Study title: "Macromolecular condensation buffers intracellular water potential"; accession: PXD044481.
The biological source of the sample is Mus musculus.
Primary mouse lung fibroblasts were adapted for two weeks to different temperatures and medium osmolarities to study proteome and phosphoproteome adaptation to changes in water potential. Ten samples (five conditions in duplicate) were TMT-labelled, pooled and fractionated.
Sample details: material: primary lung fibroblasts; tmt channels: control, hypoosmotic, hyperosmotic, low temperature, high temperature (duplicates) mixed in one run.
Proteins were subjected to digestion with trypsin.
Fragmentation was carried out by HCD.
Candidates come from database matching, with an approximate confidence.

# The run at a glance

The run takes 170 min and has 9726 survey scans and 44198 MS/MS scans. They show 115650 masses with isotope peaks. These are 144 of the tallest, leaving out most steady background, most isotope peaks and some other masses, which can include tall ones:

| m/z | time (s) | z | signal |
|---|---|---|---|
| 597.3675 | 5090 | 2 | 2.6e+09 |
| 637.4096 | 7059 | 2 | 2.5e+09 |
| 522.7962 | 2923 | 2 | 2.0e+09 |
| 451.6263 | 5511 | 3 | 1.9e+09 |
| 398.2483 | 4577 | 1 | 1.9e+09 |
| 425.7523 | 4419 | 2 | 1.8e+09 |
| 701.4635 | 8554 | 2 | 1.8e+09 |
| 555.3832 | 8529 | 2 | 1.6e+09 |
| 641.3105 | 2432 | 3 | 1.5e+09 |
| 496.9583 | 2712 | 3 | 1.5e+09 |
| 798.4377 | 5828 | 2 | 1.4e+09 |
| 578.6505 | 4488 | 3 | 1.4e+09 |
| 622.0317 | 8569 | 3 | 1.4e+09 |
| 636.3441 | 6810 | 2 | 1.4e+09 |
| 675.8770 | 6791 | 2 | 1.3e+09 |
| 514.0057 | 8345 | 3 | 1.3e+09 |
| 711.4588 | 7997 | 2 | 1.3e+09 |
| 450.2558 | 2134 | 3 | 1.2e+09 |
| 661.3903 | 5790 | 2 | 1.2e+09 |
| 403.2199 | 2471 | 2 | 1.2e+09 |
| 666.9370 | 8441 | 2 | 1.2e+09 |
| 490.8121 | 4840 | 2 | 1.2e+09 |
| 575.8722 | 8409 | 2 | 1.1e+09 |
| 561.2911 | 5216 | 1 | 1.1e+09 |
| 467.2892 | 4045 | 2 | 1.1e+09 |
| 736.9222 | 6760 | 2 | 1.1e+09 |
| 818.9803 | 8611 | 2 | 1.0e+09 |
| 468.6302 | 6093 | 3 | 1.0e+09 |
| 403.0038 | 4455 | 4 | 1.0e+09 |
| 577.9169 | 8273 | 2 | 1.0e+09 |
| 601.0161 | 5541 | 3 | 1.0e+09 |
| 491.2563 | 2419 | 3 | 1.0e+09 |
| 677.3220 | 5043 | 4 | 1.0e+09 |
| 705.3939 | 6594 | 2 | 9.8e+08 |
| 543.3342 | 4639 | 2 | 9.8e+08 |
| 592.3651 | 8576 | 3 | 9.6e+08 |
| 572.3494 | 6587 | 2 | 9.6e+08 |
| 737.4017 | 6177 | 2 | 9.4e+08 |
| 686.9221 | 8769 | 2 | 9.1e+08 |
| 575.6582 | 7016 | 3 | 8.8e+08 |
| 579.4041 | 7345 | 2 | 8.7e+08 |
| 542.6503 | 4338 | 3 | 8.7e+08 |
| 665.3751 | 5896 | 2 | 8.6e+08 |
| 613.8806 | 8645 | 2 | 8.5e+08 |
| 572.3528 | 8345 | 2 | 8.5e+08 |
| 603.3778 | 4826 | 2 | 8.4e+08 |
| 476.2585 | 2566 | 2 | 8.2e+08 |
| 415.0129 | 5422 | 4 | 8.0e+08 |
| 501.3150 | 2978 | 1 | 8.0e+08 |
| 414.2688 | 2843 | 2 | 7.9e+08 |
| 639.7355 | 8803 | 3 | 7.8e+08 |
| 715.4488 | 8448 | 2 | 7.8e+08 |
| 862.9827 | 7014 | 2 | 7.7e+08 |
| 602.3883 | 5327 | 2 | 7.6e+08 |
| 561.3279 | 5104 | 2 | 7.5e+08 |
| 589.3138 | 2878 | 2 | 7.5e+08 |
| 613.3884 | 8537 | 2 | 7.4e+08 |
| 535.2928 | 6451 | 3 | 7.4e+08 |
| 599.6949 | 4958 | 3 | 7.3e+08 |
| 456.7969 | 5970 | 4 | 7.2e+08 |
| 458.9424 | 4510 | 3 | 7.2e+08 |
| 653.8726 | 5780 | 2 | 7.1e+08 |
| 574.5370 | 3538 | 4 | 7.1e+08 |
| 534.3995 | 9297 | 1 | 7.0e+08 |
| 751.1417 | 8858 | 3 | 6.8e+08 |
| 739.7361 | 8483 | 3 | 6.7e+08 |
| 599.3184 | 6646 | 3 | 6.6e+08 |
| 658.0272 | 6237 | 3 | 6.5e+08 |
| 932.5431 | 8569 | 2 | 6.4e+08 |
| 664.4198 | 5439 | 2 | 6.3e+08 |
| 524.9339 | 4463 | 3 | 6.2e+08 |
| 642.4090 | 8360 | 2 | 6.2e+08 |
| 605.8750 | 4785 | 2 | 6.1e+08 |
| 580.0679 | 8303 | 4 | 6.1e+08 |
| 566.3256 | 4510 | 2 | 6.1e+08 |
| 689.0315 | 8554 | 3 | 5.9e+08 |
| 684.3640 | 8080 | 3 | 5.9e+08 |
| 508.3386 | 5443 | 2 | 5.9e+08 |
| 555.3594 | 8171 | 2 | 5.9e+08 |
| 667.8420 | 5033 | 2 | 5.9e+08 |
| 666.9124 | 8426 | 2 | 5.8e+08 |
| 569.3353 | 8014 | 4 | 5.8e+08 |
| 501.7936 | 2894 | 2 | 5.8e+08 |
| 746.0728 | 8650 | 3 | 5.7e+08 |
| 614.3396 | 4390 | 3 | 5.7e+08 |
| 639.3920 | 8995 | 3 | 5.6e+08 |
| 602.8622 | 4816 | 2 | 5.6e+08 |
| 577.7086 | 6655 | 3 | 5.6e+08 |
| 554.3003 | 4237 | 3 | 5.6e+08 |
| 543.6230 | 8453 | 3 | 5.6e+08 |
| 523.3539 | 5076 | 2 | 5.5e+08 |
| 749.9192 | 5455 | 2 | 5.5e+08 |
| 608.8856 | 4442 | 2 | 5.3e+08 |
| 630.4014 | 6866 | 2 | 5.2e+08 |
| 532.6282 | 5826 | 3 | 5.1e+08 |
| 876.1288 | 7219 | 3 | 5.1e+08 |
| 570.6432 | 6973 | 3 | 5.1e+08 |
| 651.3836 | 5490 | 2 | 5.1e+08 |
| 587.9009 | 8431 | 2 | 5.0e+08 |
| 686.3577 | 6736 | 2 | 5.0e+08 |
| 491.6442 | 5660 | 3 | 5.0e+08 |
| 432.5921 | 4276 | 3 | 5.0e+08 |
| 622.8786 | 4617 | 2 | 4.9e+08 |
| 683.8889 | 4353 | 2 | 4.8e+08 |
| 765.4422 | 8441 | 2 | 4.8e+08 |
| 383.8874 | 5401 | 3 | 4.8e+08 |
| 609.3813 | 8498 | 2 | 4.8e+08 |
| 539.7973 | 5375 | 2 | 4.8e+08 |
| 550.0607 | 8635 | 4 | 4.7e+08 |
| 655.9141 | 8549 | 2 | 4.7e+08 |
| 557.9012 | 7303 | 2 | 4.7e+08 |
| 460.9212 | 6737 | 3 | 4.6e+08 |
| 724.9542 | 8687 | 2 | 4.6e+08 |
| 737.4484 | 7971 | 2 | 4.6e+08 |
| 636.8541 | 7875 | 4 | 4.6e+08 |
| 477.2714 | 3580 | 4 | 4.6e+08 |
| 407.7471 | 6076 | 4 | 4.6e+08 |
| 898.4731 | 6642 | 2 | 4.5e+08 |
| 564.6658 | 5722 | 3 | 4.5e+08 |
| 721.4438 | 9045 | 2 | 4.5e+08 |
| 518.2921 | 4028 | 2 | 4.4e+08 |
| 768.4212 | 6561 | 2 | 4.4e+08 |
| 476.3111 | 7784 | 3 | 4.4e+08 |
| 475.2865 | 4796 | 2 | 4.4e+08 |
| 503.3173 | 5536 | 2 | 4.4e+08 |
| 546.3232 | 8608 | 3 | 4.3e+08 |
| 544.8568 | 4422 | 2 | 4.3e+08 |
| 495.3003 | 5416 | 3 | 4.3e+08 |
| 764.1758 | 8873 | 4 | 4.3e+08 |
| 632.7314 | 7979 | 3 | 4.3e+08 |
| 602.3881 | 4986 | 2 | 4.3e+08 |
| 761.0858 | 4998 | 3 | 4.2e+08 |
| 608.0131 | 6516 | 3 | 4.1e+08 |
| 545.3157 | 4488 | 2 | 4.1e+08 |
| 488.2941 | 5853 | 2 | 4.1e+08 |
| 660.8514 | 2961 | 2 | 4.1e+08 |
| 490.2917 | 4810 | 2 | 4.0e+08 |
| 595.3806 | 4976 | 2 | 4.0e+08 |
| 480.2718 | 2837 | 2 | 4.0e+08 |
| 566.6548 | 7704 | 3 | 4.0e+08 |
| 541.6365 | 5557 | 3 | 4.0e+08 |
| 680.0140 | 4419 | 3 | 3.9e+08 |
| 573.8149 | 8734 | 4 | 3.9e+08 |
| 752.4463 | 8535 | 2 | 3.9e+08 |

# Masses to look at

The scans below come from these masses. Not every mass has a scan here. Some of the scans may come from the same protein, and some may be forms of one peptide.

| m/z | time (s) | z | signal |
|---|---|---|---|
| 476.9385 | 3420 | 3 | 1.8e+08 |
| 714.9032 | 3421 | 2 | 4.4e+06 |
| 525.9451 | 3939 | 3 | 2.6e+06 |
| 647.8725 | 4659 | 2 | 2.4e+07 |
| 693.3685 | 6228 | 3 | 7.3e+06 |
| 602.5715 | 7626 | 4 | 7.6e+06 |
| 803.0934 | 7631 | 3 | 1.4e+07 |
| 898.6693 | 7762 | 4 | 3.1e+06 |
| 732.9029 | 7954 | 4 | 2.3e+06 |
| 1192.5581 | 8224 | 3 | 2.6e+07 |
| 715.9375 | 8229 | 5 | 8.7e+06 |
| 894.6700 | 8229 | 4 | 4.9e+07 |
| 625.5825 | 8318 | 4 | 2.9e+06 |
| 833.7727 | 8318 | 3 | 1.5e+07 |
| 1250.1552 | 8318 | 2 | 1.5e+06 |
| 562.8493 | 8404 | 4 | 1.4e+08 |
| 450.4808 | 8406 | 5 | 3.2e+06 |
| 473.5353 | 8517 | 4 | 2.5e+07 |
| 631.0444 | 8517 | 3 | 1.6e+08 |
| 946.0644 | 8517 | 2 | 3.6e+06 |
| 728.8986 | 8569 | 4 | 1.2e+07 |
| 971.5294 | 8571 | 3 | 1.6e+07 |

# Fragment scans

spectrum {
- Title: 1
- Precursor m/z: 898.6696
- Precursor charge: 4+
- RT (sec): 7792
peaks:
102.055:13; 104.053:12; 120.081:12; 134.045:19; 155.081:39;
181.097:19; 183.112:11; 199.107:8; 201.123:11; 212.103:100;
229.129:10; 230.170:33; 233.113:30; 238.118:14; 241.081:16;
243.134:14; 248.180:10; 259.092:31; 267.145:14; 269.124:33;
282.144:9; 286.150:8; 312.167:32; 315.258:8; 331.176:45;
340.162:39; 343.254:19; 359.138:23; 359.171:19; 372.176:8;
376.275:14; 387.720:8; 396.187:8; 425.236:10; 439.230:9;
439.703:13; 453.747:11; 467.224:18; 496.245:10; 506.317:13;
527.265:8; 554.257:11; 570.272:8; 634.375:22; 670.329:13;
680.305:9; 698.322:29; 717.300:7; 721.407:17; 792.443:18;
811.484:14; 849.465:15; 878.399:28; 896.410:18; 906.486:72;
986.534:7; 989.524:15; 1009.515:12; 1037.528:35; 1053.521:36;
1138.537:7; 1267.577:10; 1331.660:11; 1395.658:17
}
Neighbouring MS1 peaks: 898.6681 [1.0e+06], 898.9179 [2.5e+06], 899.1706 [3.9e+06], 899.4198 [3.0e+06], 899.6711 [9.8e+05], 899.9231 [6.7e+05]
Peak assignments:
- 134.05: y1 +D
- 233.11: y2 +V
- 343.25: b1 +[TMT6plex]-L
- 506.32: b2 +Y
- 634.38: b3 +Q
- 721.41: b4 +S
- 792.44: b5 +A
- 849.47: b6 +G
- 906.49: b7 +G
- 1053.52: b8 +M[Oxidation]
- 1395.66: b12
- 989.52: b8-CH4SO
- 1331.66: b12-CH4SO
- 315.26: a1
- 212.10: int PGG
- 269.12: int PGGG
- 282.14: int PPS
- 340.16: int PGGGA
- 359.14: int GGM[Oxidation]P
- 359.17: int PGGF
- 372.18: int IEE
- 396.19: int PPSGG
- 467.22: int PPSGGA
- 570.27: int PTIEE
- 102.06: imm E
- 104.05: imm M
- 120.08: imm F
- 230.17: cleaved tag
Proposed peptide: [TMT6plex]-LYQSAGGM[Oxidation]PGGMPGGFPGGGAPPSGGASSGPTIEEVD (prob. 0.60); alternatively [TMT6plex]-LYQSAGGMPGGM[Oxidation]PGGFPGGGAPPSGGASSGPTIEEVD (prob. 0.30)
From: Heat shock cognate 71 kDa protein (Hspa8, P63017)

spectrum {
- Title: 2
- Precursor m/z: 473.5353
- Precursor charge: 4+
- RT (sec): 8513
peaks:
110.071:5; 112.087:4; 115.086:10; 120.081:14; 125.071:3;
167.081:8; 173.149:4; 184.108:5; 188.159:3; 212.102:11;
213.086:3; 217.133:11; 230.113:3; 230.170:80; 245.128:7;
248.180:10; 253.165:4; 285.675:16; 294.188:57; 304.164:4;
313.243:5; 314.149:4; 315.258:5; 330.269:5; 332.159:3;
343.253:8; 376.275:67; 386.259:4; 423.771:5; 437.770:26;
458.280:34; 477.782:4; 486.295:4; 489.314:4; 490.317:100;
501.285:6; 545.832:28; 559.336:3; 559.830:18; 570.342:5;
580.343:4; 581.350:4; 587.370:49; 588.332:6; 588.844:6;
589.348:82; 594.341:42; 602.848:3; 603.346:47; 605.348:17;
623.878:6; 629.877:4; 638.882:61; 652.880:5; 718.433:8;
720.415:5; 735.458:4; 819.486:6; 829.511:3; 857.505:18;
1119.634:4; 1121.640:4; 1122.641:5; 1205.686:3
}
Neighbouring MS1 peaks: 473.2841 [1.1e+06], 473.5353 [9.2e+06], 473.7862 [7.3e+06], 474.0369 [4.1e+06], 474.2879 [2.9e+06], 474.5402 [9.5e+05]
Peak assignments:
- 376.28: y1 +K[TMT6plex]
- 490.32: y2 +N
- 587.37: y3 +P
- 294.19: y3++
- 343.25: b1 +[TMT6plex]-L
- 458.28: b2 +D
- 605.35: b3 +F
- 718.43: b4 +L
- 437.77: b5++ +R
- 486.30: b6++ +P
- 559.83: b7++ +F
- 1205.69: b8 +S
- 603.35: b8++
- 652.88: b9++ +V
- 570.34: y3-NH3
- 285.68: y3-NH3++
- 857.51: b5-NH3
- 477.78: b6-NH3++
- 594.34: b8-H2O++
- 315.26: a1
- 184.11: int PN-CO
- 212.10: int PN
- 217.13: int PF-CO
- 245.13: int PF
- 314.15: int PFS-H2O
- 332.16: int PFS
- 112.09: imm R-NH3
- 120.08: imm F
- 230.17: cleaved tag
Proposed peptide: [TMT6plex]-LDFLRPFSVPNK[TMT6plex] (prob. 0.99)
From: Proteasome subunit beta type-7 (Psmb7, P70195)

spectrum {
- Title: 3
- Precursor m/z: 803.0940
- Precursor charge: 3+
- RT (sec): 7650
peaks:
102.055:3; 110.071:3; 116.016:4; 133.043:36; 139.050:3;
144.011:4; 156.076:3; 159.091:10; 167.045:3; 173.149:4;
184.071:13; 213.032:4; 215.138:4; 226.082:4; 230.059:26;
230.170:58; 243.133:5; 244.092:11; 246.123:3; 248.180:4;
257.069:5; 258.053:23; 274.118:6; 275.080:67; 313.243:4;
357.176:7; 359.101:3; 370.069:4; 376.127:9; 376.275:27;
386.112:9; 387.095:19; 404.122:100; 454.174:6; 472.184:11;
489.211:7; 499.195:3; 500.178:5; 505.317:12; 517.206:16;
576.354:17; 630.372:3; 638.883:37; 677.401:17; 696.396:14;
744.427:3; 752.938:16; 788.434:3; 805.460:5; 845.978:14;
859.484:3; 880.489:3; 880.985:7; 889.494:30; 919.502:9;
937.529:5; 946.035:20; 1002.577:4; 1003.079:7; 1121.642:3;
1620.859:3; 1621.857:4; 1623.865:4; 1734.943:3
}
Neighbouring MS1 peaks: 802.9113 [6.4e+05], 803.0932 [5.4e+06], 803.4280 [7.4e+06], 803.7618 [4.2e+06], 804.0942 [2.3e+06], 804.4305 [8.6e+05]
Peak assignments:
- 376.28: y1 +K[TMT6plex]
- 505.32: y2 +E
- 576.35: y3 +A
- 677.40: y4 +T
- 805.46: y5 +Q
- 919.50: y6 +N
- 638.88: y7++ +K[TMT6plex]
- 696.40: y8++ +D
- 752.94: y9++ +L
- 845.98: y10++ +W
- 889.49: y11++ +S
- 946.04: y12++ +I
- 1002.58: y13++ +I
- 275.08: b2 +C[Carbamidomethyl]N
- 404.12: b3 +E
- 517.21: b4 +I
- 788.43: y5-NH3
- 630.37: y7-NH3++
- 744.43: y9-NH3++
- 880.49: y11-H2O++
- 880.99: y11-NH3++
- 937.53: y12-NH3++
- 257.07: b2-H2O
- 258.05: b2-NH3
- 386.11: b3-H2O
- 387.10: b3-NH3
- 499.20: b4-H2O
- 500.18: b4-NH3
- 133.04: a1
- 376.13: a3
- 489.21: a4
- 215.14: int EI-CO
- 226.08: int NE-H2O
- 243.13: int EI
- 244.09: int NE
- 246.12: int SW-CO
- 274.12: int SW
- 357.18: int NEI
- 102.06: imm E
- 159.09: imm W
- 230.17: cleaved tag
- 1003.08: y13++ 13C
Proposed peptide: C[Carbamidomethyl]NEIISWLDK[TMT6plex]NQTAEK[TMT6plex] (prob. 0.99)
From: Heat shock cognate 71 kDa protein (Hspa8, P63017)

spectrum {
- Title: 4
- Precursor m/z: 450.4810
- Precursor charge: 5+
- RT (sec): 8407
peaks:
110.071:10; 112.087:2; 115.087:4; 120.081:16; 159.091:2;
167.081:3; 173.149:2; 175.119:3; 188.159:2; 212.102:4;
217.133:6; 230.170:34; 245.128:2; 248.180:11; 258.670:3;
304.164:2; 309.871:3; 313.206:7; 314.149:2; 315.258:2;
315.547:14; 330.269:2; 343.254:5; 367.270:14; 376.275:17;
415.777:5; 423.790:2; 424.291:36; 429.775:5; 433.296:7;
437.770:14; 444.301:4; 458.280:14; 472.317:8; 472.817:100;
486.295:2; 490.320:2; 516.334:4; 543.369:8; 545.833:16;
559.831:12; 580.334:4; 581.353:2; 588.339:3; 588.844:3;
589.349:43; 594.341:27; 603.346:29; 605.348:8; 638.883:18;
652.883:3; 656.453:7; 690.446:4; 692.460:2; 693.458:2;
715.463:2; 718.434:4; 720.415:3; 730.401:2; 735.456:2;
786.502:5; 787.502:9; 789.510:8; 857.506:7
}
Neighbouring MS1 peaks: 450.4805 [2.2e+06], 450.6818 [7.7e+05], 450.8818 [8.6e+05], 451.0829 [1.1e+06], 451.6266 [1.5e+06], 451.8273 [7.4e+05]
Relative to scan 2, this peptide measures about 357.26 Da heavier. The peaks in common include scan 2's b3, b4, b5++, b6++, b7++, b8++, b9++ and y1. Shifted by that mass, divided by the ion's charge: scan 2's y3++ to 472.82 (y4++ here).
Peak assignments:
- 376.28: y1 +K[TMT6plex]
- 367.27: y2++ +K[TMT6plex]
- 424.29: y3++ +N
- 472.82: y4++ +P
- 315.55: y4+++
- 343.25: b1 +[TMT6plex]-L
- 458.28: b2 +D
- 605.35: b3 +F
- 718.43: b4 +L
- 437.77: b5++ +R
- 486.30: b6++ +P
- 559.83: b7++ +F
- 603.35: b8++ +S
- 652.88: b9++ +V
- 415.78: y3-NH3++
- 857.51: b5-NH3
- 594.34: b8-H2O++
- 315.26: a1
- 212.10: int PN
- 217.13: int PF-CO
- 245.13: int PF
- 112.09: imm R-NH3
- 120.08: imm F
- 230.17: cleaved tag
Proposed peptide: [TMT6plex]-LDFLRPFSVPNK[TMT6plex]K[TMT6plex] (prob. 0.99)
From: Proteasome subunit beta type-7 (Psmb7, P70195)

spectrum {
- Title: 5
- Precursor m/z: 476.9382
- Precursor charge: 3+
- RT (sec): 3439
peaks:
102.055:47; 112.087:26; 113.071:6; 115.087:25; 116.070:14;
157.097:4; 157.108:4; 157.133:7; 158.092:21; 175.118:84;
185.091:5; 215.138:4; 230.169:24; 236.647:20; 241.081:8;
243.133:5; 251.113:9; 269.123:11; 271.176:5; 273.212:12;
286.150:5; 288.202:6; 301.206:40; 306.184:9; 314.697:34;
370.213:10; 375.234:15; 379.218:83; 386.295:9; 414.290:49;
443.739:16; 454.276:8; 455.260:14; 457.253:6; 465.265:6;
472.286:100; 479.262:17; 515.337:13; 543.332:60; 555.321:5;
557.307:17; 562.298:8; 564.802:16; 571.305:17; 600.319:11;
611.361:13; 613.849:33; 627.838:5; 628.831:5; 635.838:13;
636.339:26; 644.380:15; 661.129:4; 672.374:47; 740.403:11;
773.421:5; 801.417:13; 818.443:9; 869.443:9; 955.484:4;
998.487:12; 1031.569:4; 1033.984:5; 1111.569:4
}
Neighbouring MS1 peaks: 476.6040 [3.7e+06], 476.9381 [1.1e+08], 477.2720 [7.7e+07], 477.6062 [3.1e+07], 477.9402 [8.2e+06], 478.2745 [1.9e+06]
Peak assignments:
- 175.12: y1 +R
- 288.20: y2 +L
- 375.23: y3 +S
- 472.29: y4 +P
- 236.65: y4++
- 314.70: y5++ +R
- 379.22: y6++ +E
- 443.74: y7++ +E
- 564.80: y9++ +LE
- 301.21: b1 +[TMT6plex]-A
- 414.29: b2 +L
- 543.33: b3 +E
- 672.37: b4 +E
- 801.42: b5 +E
- 479.26: b6++ +R
- 571.31: b8++ +PS
- 157.11: y1-H2O
- 158.09: y1-NH3
- 271.18: y2-NH3
- 454.28: y4-H2O
- 455.26: y4-NH3
- 611.36: y5-NH3
- 306.18: y5-NH3++
- 740.40: y6-NH3
- 370.21: y6-H2O++
- 869.44: y7-NH3
- 998.49: y8-NH3
- 1111.57: y9-NH3
- 562.30: b8-H2O++
- 273.21: a1
- 386.30: a2
- 515.34: a3
- 644.38: a4
- 773.42: a5
- 157.10: int PS-CO
- 185.09: int PS
- 215.14: int LE-CO
- 243.13: int LE
- 286.15: int ER
- 102.06: imm E
- 112.09: imm R-NH3
- 230.17: cleaved tag
Proposed peptide: [TMT6plex]-ALEEERPSLR (prob. 0.99)
From: Ribonuclease inhibitor (Rnh1, Q91VI7)

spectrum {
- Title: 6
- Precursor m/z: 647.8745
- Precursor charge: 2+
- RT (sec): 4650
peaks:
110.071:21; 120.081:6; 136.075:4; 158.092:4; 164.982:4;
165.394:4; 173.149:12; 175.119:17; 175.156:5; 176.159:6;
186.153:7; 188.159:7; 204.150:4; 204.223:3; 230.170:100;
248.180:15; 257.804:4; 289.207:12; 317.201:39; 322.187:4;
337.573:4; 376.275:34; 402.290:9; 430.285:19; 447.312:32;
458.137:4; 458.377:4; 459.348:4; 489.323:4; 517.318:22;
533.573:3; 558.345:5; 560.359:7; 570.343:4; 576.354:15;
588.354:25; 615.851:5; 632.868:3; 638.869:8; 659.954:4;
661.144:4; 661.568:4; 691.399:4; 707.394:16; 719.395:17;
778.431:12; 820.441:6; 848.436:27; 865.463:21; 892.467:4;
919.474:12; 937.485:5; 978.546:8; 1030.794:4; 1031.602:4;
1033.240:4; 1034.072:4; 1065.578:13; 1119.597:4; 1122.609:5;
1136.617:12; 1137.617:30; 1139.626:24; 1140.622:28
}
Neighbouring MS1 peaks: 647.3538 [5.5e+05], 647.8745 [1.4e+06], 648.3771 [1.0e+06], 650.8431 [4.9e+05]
Peak assignments:
- 376.28: y1 +K[TMT6plex]
- 447.31: y2 +A
- 576.35: y3 +E
- 707.39: y4 +M
- 778.43: y5 +A
- 865.46: y6 +S
- 978.55: y7 +L
- 317.20: b1 +[TMT6plex]-S
- 430.29: b2 +L
- 517.32: b3 +S
- 588.35: b4 +A
- 719.40: b5 +M
- 848.44: b6 +E
- 919.47: b7 +A
- 558.35: y3-H2O
- 570.34: b4-H2O
- 289.21: a1
- 402.29: a2
- 489.32: a3
- 560.36: a4
- 691.40: a5
- 820.44: a6
- 638.87: precursor-H2O++
- 230.17: cleaved tag
Proposed peptide: [TMT6plex]-SLSAMEAK[TMT6plex] (prob. 0.99)
From: Alanine--tRNA ligase, cytoplasmic (Aars1, Q8BGQ7)

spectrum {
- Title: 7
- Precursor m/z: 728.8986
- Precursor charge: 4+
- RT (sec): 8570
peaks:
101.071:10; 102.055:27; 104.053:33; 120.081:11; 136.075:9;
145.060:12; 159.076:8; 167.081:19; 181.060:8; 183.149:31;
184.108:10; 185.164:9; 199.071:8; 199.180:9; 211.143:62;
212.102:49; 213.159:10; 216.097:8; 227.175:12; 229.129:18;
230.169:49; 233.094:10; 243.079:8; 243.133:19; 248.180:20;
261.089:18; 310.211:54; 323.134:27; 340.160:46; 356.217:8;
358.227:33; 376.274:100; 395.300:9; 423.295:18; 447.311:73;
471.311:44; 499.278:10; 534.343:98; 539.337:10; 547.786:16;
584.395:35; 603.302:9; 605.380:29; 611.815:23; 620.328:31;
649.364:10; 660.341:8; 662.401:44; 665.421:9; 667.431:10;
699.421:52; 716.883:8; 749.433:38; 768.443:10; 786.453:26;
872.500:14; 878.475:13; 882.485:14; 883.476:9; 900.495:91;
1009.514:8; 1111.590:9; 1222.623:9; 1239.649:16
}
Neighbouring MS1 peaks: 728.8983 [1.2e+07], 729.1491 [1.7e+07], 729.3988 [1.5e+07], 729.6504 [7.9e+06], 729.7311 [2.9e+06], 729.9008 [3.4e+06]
Peak assignments:
- 376.27: y1 +K[TMT6plex]
- 447.31: y2 +A
- 534.34: y3 +S
- 605.38: y4 +A
- 662.40: y5 +G
- 749.43: y6 +S
- 878.48: y7 +E
- 1009.51: y8 +M
- 358.23: b1 +[TMT6plex]-Q
- 471.31: b2 +L
- 584.40: b3 +I
- 699.42: b4 +D
- 786.45: b5 +S
- 900.50: b6 +N
- 1111.59: b8 +PN
- 1239.65: b9 +Q
- 768.44: b5-H2O
- 882.49: b6-H2O
- 883.48: b6-NH3
- 1222.62: b9-NH3
- 872.50: a6
- 145.06: int SG
- 159.08: int AS
- 183.15: int PL-CO
- 184.11: int NP-CO
- 185.16: int LV-CO
- 199.18: int LI-CO
- 211.14: int PL
- 212.10: int NP
- 213.16: int LV
- 216.10: int SGA
- 227.18: int LI
- 233.09: int EM-CO
- 243.08: int EM-H2O
- 243.13: int LE
- 261.09: int EM
- 310.21: int PLV
- 340.16: int PNQ
- 356.22: int ILE
- 423.30: int PLVI
- 649.36: int PNQPLV
- 665.42: int PLVILE
- 101.07: imm Q
- 102.06: imm E
- 104.05: imm M
- 230.17: cleaved tag
Proposed peptide: [TMT6plex]-QLIDSNPNQPLVILEMESGASAK[TMT6plex] (prob. 0.99)
From: Alanine--tRNA ligase, cytoplasmic (Aars1, Q8BGQ7)

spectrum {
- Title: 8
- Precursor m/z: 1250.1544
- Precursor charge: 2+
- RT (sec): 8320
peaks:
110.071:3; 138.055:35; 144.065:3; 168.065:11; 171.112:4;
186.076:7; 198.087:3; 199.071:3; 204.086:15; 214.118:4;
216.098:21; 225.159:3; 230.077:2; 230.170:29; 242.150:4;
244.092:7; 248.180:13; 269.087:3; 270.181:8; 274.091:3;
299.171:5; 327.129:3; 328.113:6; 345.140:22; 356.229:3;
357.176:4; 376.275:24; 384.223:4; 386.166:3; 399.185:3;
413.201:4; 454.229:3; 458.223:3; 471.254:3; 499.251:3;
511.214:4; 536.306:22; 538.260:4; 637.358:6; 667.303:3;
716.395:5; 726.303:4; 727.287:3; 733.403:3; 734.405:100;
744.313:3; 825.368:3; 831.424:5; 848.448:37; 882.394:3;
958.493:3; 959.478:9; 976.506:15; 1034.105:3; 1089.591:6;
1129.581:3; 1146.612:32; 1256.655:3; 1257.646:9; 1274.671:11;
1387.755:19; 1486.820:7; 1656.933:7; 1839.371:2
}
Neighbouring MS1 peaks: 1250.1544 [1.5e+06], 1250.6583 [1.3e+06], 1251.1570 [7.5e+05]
Peak assignments:
- 376.28: y1 +K[TMT6plex]
- 536.31: y2 +C[Carbamidomethyl]
- 637.36: y3 +T
- 734.41: y4 +P
- 848.45: y5 +N
- 976.51: y6 +Q
- 1089.59: y7 +L
- 1146.61: y8 +G
- 1274.67: y9 +Q
- 1387.76: y10 +L
- 1486.82: y11 +V
- 1656.93: y13 +GL
- 216.10: b2 +TN
- 345.14: b3 +E
- 458.22: b4 +L
- 744.31: b8
- 716.40: y4-H2O
- 831.42: y5-NH3
- 958.49: y6-H2O
- 959.48: y6-NH3
- 1129.58: y8-NH3
- 1256.66: y9-H2O
- 1257.65: y9-NH3
- 198.09: b2-H2O
- 199.07: b2-NH3
- 327.13: b3-H2O
- 328.11: b3-NH3
- 726.30: b8-H2O
- 727.29: b8-NH3
- 825.37: b9-H2O
- 882.39: b10-H2O
- 171.11: int LG
- 214.12: int GGV
- 230.08: int GDG
- 242.15: int LQ
- 244.09: int NE
- 270.18: int VGL
- 299.17: int LQG
- 357.18: int NEL
- 230.17: cleaved tag
Proposed peptide: TNELGDGGVGLVLQGLQNPTC[Carbamidomethyl]K[TMT6plex] (prob. 0.99)
From: Ribonuclease inhibitor (Rnh1, Q91VI7)

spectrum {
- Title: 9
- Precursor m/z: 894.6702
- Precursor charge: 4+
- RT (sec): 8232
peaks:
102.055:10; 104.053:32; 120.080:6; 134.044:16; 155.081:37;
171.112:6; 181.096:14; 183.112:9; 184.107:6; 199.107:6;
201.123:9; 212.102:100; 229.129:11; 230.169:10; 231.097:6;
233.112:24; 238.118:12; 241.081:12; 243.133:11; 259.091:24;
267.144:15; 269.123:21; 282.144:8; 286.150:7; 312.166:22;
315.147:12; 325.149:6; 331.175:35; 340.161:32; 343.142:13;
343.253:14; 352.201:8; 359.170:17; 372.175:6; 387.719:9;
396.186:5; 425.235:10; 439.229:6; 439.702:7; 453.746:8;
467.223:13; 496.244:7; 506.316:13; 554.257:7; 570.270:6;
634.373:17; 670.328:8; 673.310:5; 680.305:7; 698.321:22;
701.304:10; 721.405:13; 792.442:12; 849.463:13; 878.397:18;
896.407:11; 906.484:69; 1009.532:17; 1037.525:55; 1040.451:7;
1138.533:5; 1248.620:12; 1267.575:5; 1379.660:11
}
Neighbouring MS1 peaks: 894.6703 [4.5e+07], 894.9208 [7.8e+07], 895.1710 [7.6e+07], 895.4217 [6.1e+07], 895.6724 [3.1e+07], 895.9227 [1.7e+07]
Peak assignments:
- 134.04: y1 +D
- 233.11: y2 +V
- 343.25: b1 +[TMT6plex]-L
- 506.32: b2 +Y
- 634.37: b3 +Q
- 721.41: b4 +S
- 792.44: b5 +A
- 849.46: b6 +G
- 906.48: b7 +G
- 1037.53: b8 +M
- 1248.62: b11 +PGG
- 1379.66: b12 +M
- 1009.53: a8
- 212.10: int PGG
- 269.12: int PGGG
- 282.14: int PPS
- 340.16: int PGGGA
- 343.14: int GGMP
- 359.17: int PGGF
- 372.18: int IEE
- 396.19: int PPSGG
- 467.22: int PPSGGA
- 102.06: imm E
- 104.05: imm M
- 120.08: imm F
- 230.17: cleaved tag
Proposed peptide: [TMT6plex]-LYQSAGGMPGGMPGGFPGGGAPPSGGASSGPTIEEVD (prob. 0.90)
From: Heat shock cognate 71 kDa protein (Hspa8, P63017)

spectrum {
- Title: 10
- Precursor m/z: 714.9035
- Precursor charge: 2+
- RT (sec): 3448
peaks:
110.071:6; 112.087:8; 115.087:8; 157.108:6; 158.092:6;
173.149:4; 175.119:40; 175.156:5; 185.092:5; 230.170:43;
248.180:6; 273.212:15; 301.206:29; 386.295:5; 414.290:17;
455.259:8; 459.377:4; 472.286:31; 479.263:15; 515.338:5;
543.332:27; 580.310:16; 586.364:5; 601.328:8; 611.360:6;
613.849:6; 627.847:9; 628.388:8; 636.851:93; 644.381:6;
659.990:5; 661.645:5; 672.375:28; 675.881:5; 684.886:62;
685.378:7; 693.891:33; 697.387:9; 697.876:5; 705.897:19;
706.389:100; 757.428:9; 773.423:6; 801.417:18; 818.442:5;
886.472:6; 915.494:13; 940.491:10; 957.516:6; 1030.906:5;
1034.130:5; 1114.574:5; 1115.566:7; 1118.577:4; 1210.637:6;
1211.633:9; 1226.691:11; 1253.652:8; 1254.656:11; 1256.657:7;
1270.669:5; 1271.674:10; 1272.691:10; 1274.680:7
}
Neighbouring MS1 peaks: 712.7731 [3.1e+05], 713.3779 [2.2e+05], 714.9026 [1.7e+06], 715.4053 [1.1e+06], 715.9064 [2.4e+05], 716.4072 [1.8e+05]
The same neutral mass as scan 5, at another charge and at about the same time. Recurring here: scan 5's b1, b2, b3, b4, b5, b6++, y1 and y4.
Peak assignments:
- 175.12: y1 +R
- 472.29: y4 +PSL
- 628.39: y5 +R
- 757.43: y6 +E
- 886.47: y7 +E
- 301.21: b1 +[TMT6plex]-A
- 414.29: b2 +L
- 543.33: b3 +E
- 672.38: b4 +E
- 801.42: b5 +E
- 957.52: b6 +R
- 479.26: b6++
- 627.85: b9++ +PSL
- 157.11: y1-H2O
- 158.09: y1-NH3
- 455.26: y4-NH3
- 611.36: y5-NH3
- 940.49: b6-NH3
- 273.21: a1
- 386.30: a2
- 515.34: a3
- 644.38: a4
- 773.42: a5
- 705.90: precursor-H2O++
- 706.39: precursor-NH3++
- 185.09: int PS
- 112.09: imm R-NH3
- 230.17: cleaved tag
Proposed peptide: [TMT6plex]-ALEEERPSLR (prob. 0.99)
From: Ribonuclease inhibitor (Rnh1, Q91VI7)

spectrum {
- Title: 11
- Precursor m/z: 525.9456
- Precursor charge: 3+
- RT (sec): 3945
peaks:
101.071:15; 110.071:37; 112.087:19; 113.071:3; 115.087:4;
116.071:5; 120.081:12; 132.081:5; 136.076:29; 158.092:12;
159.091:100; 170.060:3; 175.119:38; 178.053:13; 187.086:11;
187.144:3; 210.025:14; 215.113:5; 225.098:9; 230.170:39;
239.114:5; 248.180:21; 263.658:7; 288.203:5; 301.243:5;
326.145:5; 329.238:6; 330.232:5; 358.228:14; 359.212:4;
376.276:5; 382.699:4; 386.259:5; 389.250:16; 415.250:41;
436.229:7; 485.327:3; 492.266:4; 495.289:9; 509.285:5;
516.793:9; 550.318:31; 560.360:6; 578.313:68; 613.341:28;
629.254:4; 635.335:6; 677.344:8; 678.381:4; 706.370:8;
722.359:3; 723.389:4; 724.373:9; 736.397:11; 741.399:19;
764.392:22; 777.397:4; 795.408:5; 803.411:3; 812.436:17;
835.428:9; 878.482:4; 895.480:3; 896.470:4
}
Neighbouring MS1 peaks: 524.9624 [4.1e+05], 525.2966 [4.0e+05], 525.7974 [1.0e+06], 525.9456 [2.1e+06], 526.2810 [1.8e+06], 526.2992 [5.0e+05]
Peak assignments:
- 175.12: y1 +R
- 288.20: y2 +L
- 389.25: y3 +T
- 263.66: y4++ +H
- 613.34: y5 +S
- 741.40: y6 +Q
- 812.44: y7 +A
- 358.23: b1 +[TMT6plex]-Q
- 415.25: b2 +G
- 578.31: b3 +Y
- 764.39: b4 +W
- 835.43: b5 +A
- 158.09: y1-NH3
- 509.29: y4-NH3
- 723.39: y6-H2O
- 724.37: y6-NH3
- 795.41: y7-NH3
- 330.23: a1
- 550.32: a3
- 736.40: a4
- 225.10: int SH
- 239.11: int HT
- 326.15: int SHT
- 101.07: imm Q
- 110.07: imm H
- 112.09: imm R-NH3
- 136.08: imm Y
- 159.09: imm W
- 230.17: cleaved tag
Proposed peptide: [TMT6plex]-QGYWAQSHTLR (prob. 0.99)
From: TBC1 domain family member 24 (Tbc1d24, Q3UUG6)

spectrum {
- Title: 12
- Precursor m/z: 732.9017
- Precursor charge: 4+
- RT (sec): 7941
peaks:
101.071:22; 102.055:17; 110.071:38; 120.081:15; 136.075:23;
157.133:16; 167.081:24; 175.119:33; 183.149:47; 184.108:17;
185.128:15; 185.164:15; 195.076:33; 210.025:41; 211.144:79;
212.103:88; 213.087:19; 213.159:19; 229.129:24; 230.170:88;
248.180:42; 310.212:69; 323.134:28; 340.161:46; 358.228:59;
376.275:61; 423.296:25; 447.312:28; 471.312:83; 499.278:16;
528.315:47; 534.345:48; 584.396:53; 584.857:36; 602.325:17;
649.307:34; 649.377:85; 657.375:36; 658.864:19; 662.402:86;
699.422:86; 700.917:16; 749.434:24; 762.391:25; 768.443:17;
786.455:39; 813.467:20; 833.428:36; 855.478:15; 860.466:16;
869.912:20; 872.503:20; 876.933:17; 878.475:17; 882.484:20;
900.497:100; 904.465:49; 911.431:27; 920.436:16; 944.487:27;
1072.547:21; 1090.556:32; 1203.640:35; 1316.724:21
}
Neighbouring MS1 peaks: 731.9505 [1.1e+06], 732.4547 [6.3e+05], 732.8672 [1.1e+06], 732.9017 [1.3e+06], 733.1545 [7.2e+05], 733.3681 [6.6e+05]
Compared with scan 7, this peptide measures about 16.01 Da heavier. Shared peaks include scan 7's b5, b6, y1, y2, y3, y5, y6 and y7.
Peak assignments:
- 376.28: y1 +K[TMT6plex]
- 447.31: y2 +A
- 534.35: y3 +S
- 662.40: y5 +GA
- 749.43: y6 +S
- 878.48: y7 +E
- 358.23: b1 +[TMT6plex]-Q
- 471.31: b2 +L
- 584.40: b3 +I
- 699.42: b4 +D
- 786.46: b5 +S
- 900.50: b6 +N
- 860.47: y7-H2O
- 1090.56: y9-CH4SO
- 1203.64: y10-CH4SO
- 1316.72: y11-CH4SO
- 768.44: b5-H2O
- 882.48: b6-H2O
- 872.50: a6
- 310.21: int PLV
- 340.16: int PNQ
- 423.30: int PLVI
- 101.07: imm Q
- 102.06: imm E
- 230.17: cleaved tag
Proposed peptide: [TMT6plex]-QLIDSNPNQPLVILEM[Oxidation]ESGASAK[TMT6plex] (prob. 0.99)
From: Alanine--tRNA ligase, cytoplasmic (Aars1, Q8BGQ7)

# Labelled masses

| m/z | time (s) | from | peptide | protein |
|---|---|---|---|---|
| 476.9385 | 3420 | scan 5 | [TMT6plex]-ALEEERPSLR | Rnh1 |
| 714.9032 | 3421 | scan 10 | [TMT6plex]-ALEEERPSLR | Rnh1 |
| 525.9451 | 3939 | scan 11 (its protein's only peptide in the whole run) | [TMT6plex]-QGYWAQSHTLR | Tbc1d24 (rests on one peptide) |
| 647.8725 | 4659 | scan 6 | [TMT6plex]-SLSAMEAK[TMT6plex] | Aars1 |
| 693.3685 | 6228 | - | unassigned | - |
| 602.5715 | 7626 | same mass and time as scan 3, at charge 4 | C[Carbamidomethyl]NEIISWLDK[TMT6plex]NQTAEK[TMT6plex] | Hspa8 |
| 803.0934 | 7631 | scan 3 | C[Carbamidomethyl]NEIISWLDK[TMT6plex]NQTAEK[TMT6plex] | Hspa8 |
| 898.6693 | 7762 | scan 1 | [TMT6plex]-LYQSAGGM[Oxidation]PGGMPGGFPGGGAPPSGGASSGPTIEEVD (site uncertain) | Hspa8 |
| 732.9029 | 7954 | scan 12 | [TMT6plex]-QLIDSNPNQPLVILEM[Oxidation]ESGASAK[TMT6plex] | Aars1 |
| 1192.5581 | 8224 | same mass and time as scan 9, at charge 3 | [TMT6plex]-LYQSAGGMPGGMPGGFPGGGAPPSGGASSGPTIEEVD | Hspa8 |
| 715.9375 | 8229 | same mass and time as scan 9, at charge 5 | [TMT6plex]-LYQSAGGMPGGMPGGFPGGGAPPSGGASSGPTIEEVD | Hspa8 |
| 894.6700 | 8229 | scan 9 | [TMT6plex]-LYQSAGGMPGGMPGGFPGGGAPPSGGASSGPTIEEVD | Hspa8 |
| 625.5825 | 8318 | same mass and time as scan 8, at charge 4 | TNELGDGGVGLVLQGLQNPTC[Carbamidomethyl]K[TMT6plex] | Rnh1 |
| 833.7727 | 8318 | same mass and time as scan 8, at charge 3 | TNELGDGGVGLVLQGLQNPTC[Carbamidomethyl]K[TMT6plex] | Rnh1 |
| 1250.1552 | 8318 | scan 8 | TNELGDGGVGLVLQGLQNPTC[Carbamidomethyl]K[TMT6plex] | Rnh1 |
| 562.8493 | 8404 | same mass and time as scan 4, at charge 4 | [TMT6plex]-LDFLRPFSVPNK[TMT6plex]K[TMT6plex] | Psmb7 |
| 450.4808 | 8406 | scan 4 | [TMT6plex]-LDFLRPFSVPNK[TMT6plex]K[TMT6plex] | Psmb7 |
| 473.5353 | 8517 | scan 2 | [TMT6plex]-LDFLRPFSVPNK[TMT6plex] | Psmb7 |
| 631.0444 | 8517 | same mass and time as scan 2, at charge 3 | [TMT6plex]-LDFLRPFSVPNK[TMT6plex] | Psmb7 |
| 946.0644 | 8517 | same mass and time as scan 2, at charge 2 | [TMT6plex]-LDFLRPFSVPNK[TMT6plex] | Psmb7 |
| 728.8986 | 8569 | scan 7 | [TMT6plex]-QLIDSNPNQPLVILEMESGASAK[TMT6plex] | Aars1 |
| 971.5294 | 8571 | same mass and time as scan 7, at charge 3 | [TMT6plex]-QLIDSNPNQPLVILEMESGASAK[TMT6plex] | Aars1 |

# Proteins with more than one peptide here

- Scans 1, 3 and 9: 2 peptides of Heat shock cognate 71 kDa protein (Hspa8, P63017). These scans cover residues 574-589 and 610-646 of its 646 residues.
- Scans 2 and 4: 2 peptides of Proteasome subunit beta type-7 (Psmb7, P70195). These scans cover residues 226-238 of its 277 residues.
- Scans 5, 8 and 10: 2 peptides of Ribonuclease inhibitor (Rnh1, Q91VI7). These scans cover residues 60-81 and 444-453 of its 456 residues.
- Scans 6, 7 and 12: 2 peptides of Alanine--tRNA ligase, cytoplasmic (Aars1, Q8BGQ7). These scans cover residues 773-780 and 847-869 of its 968 residues.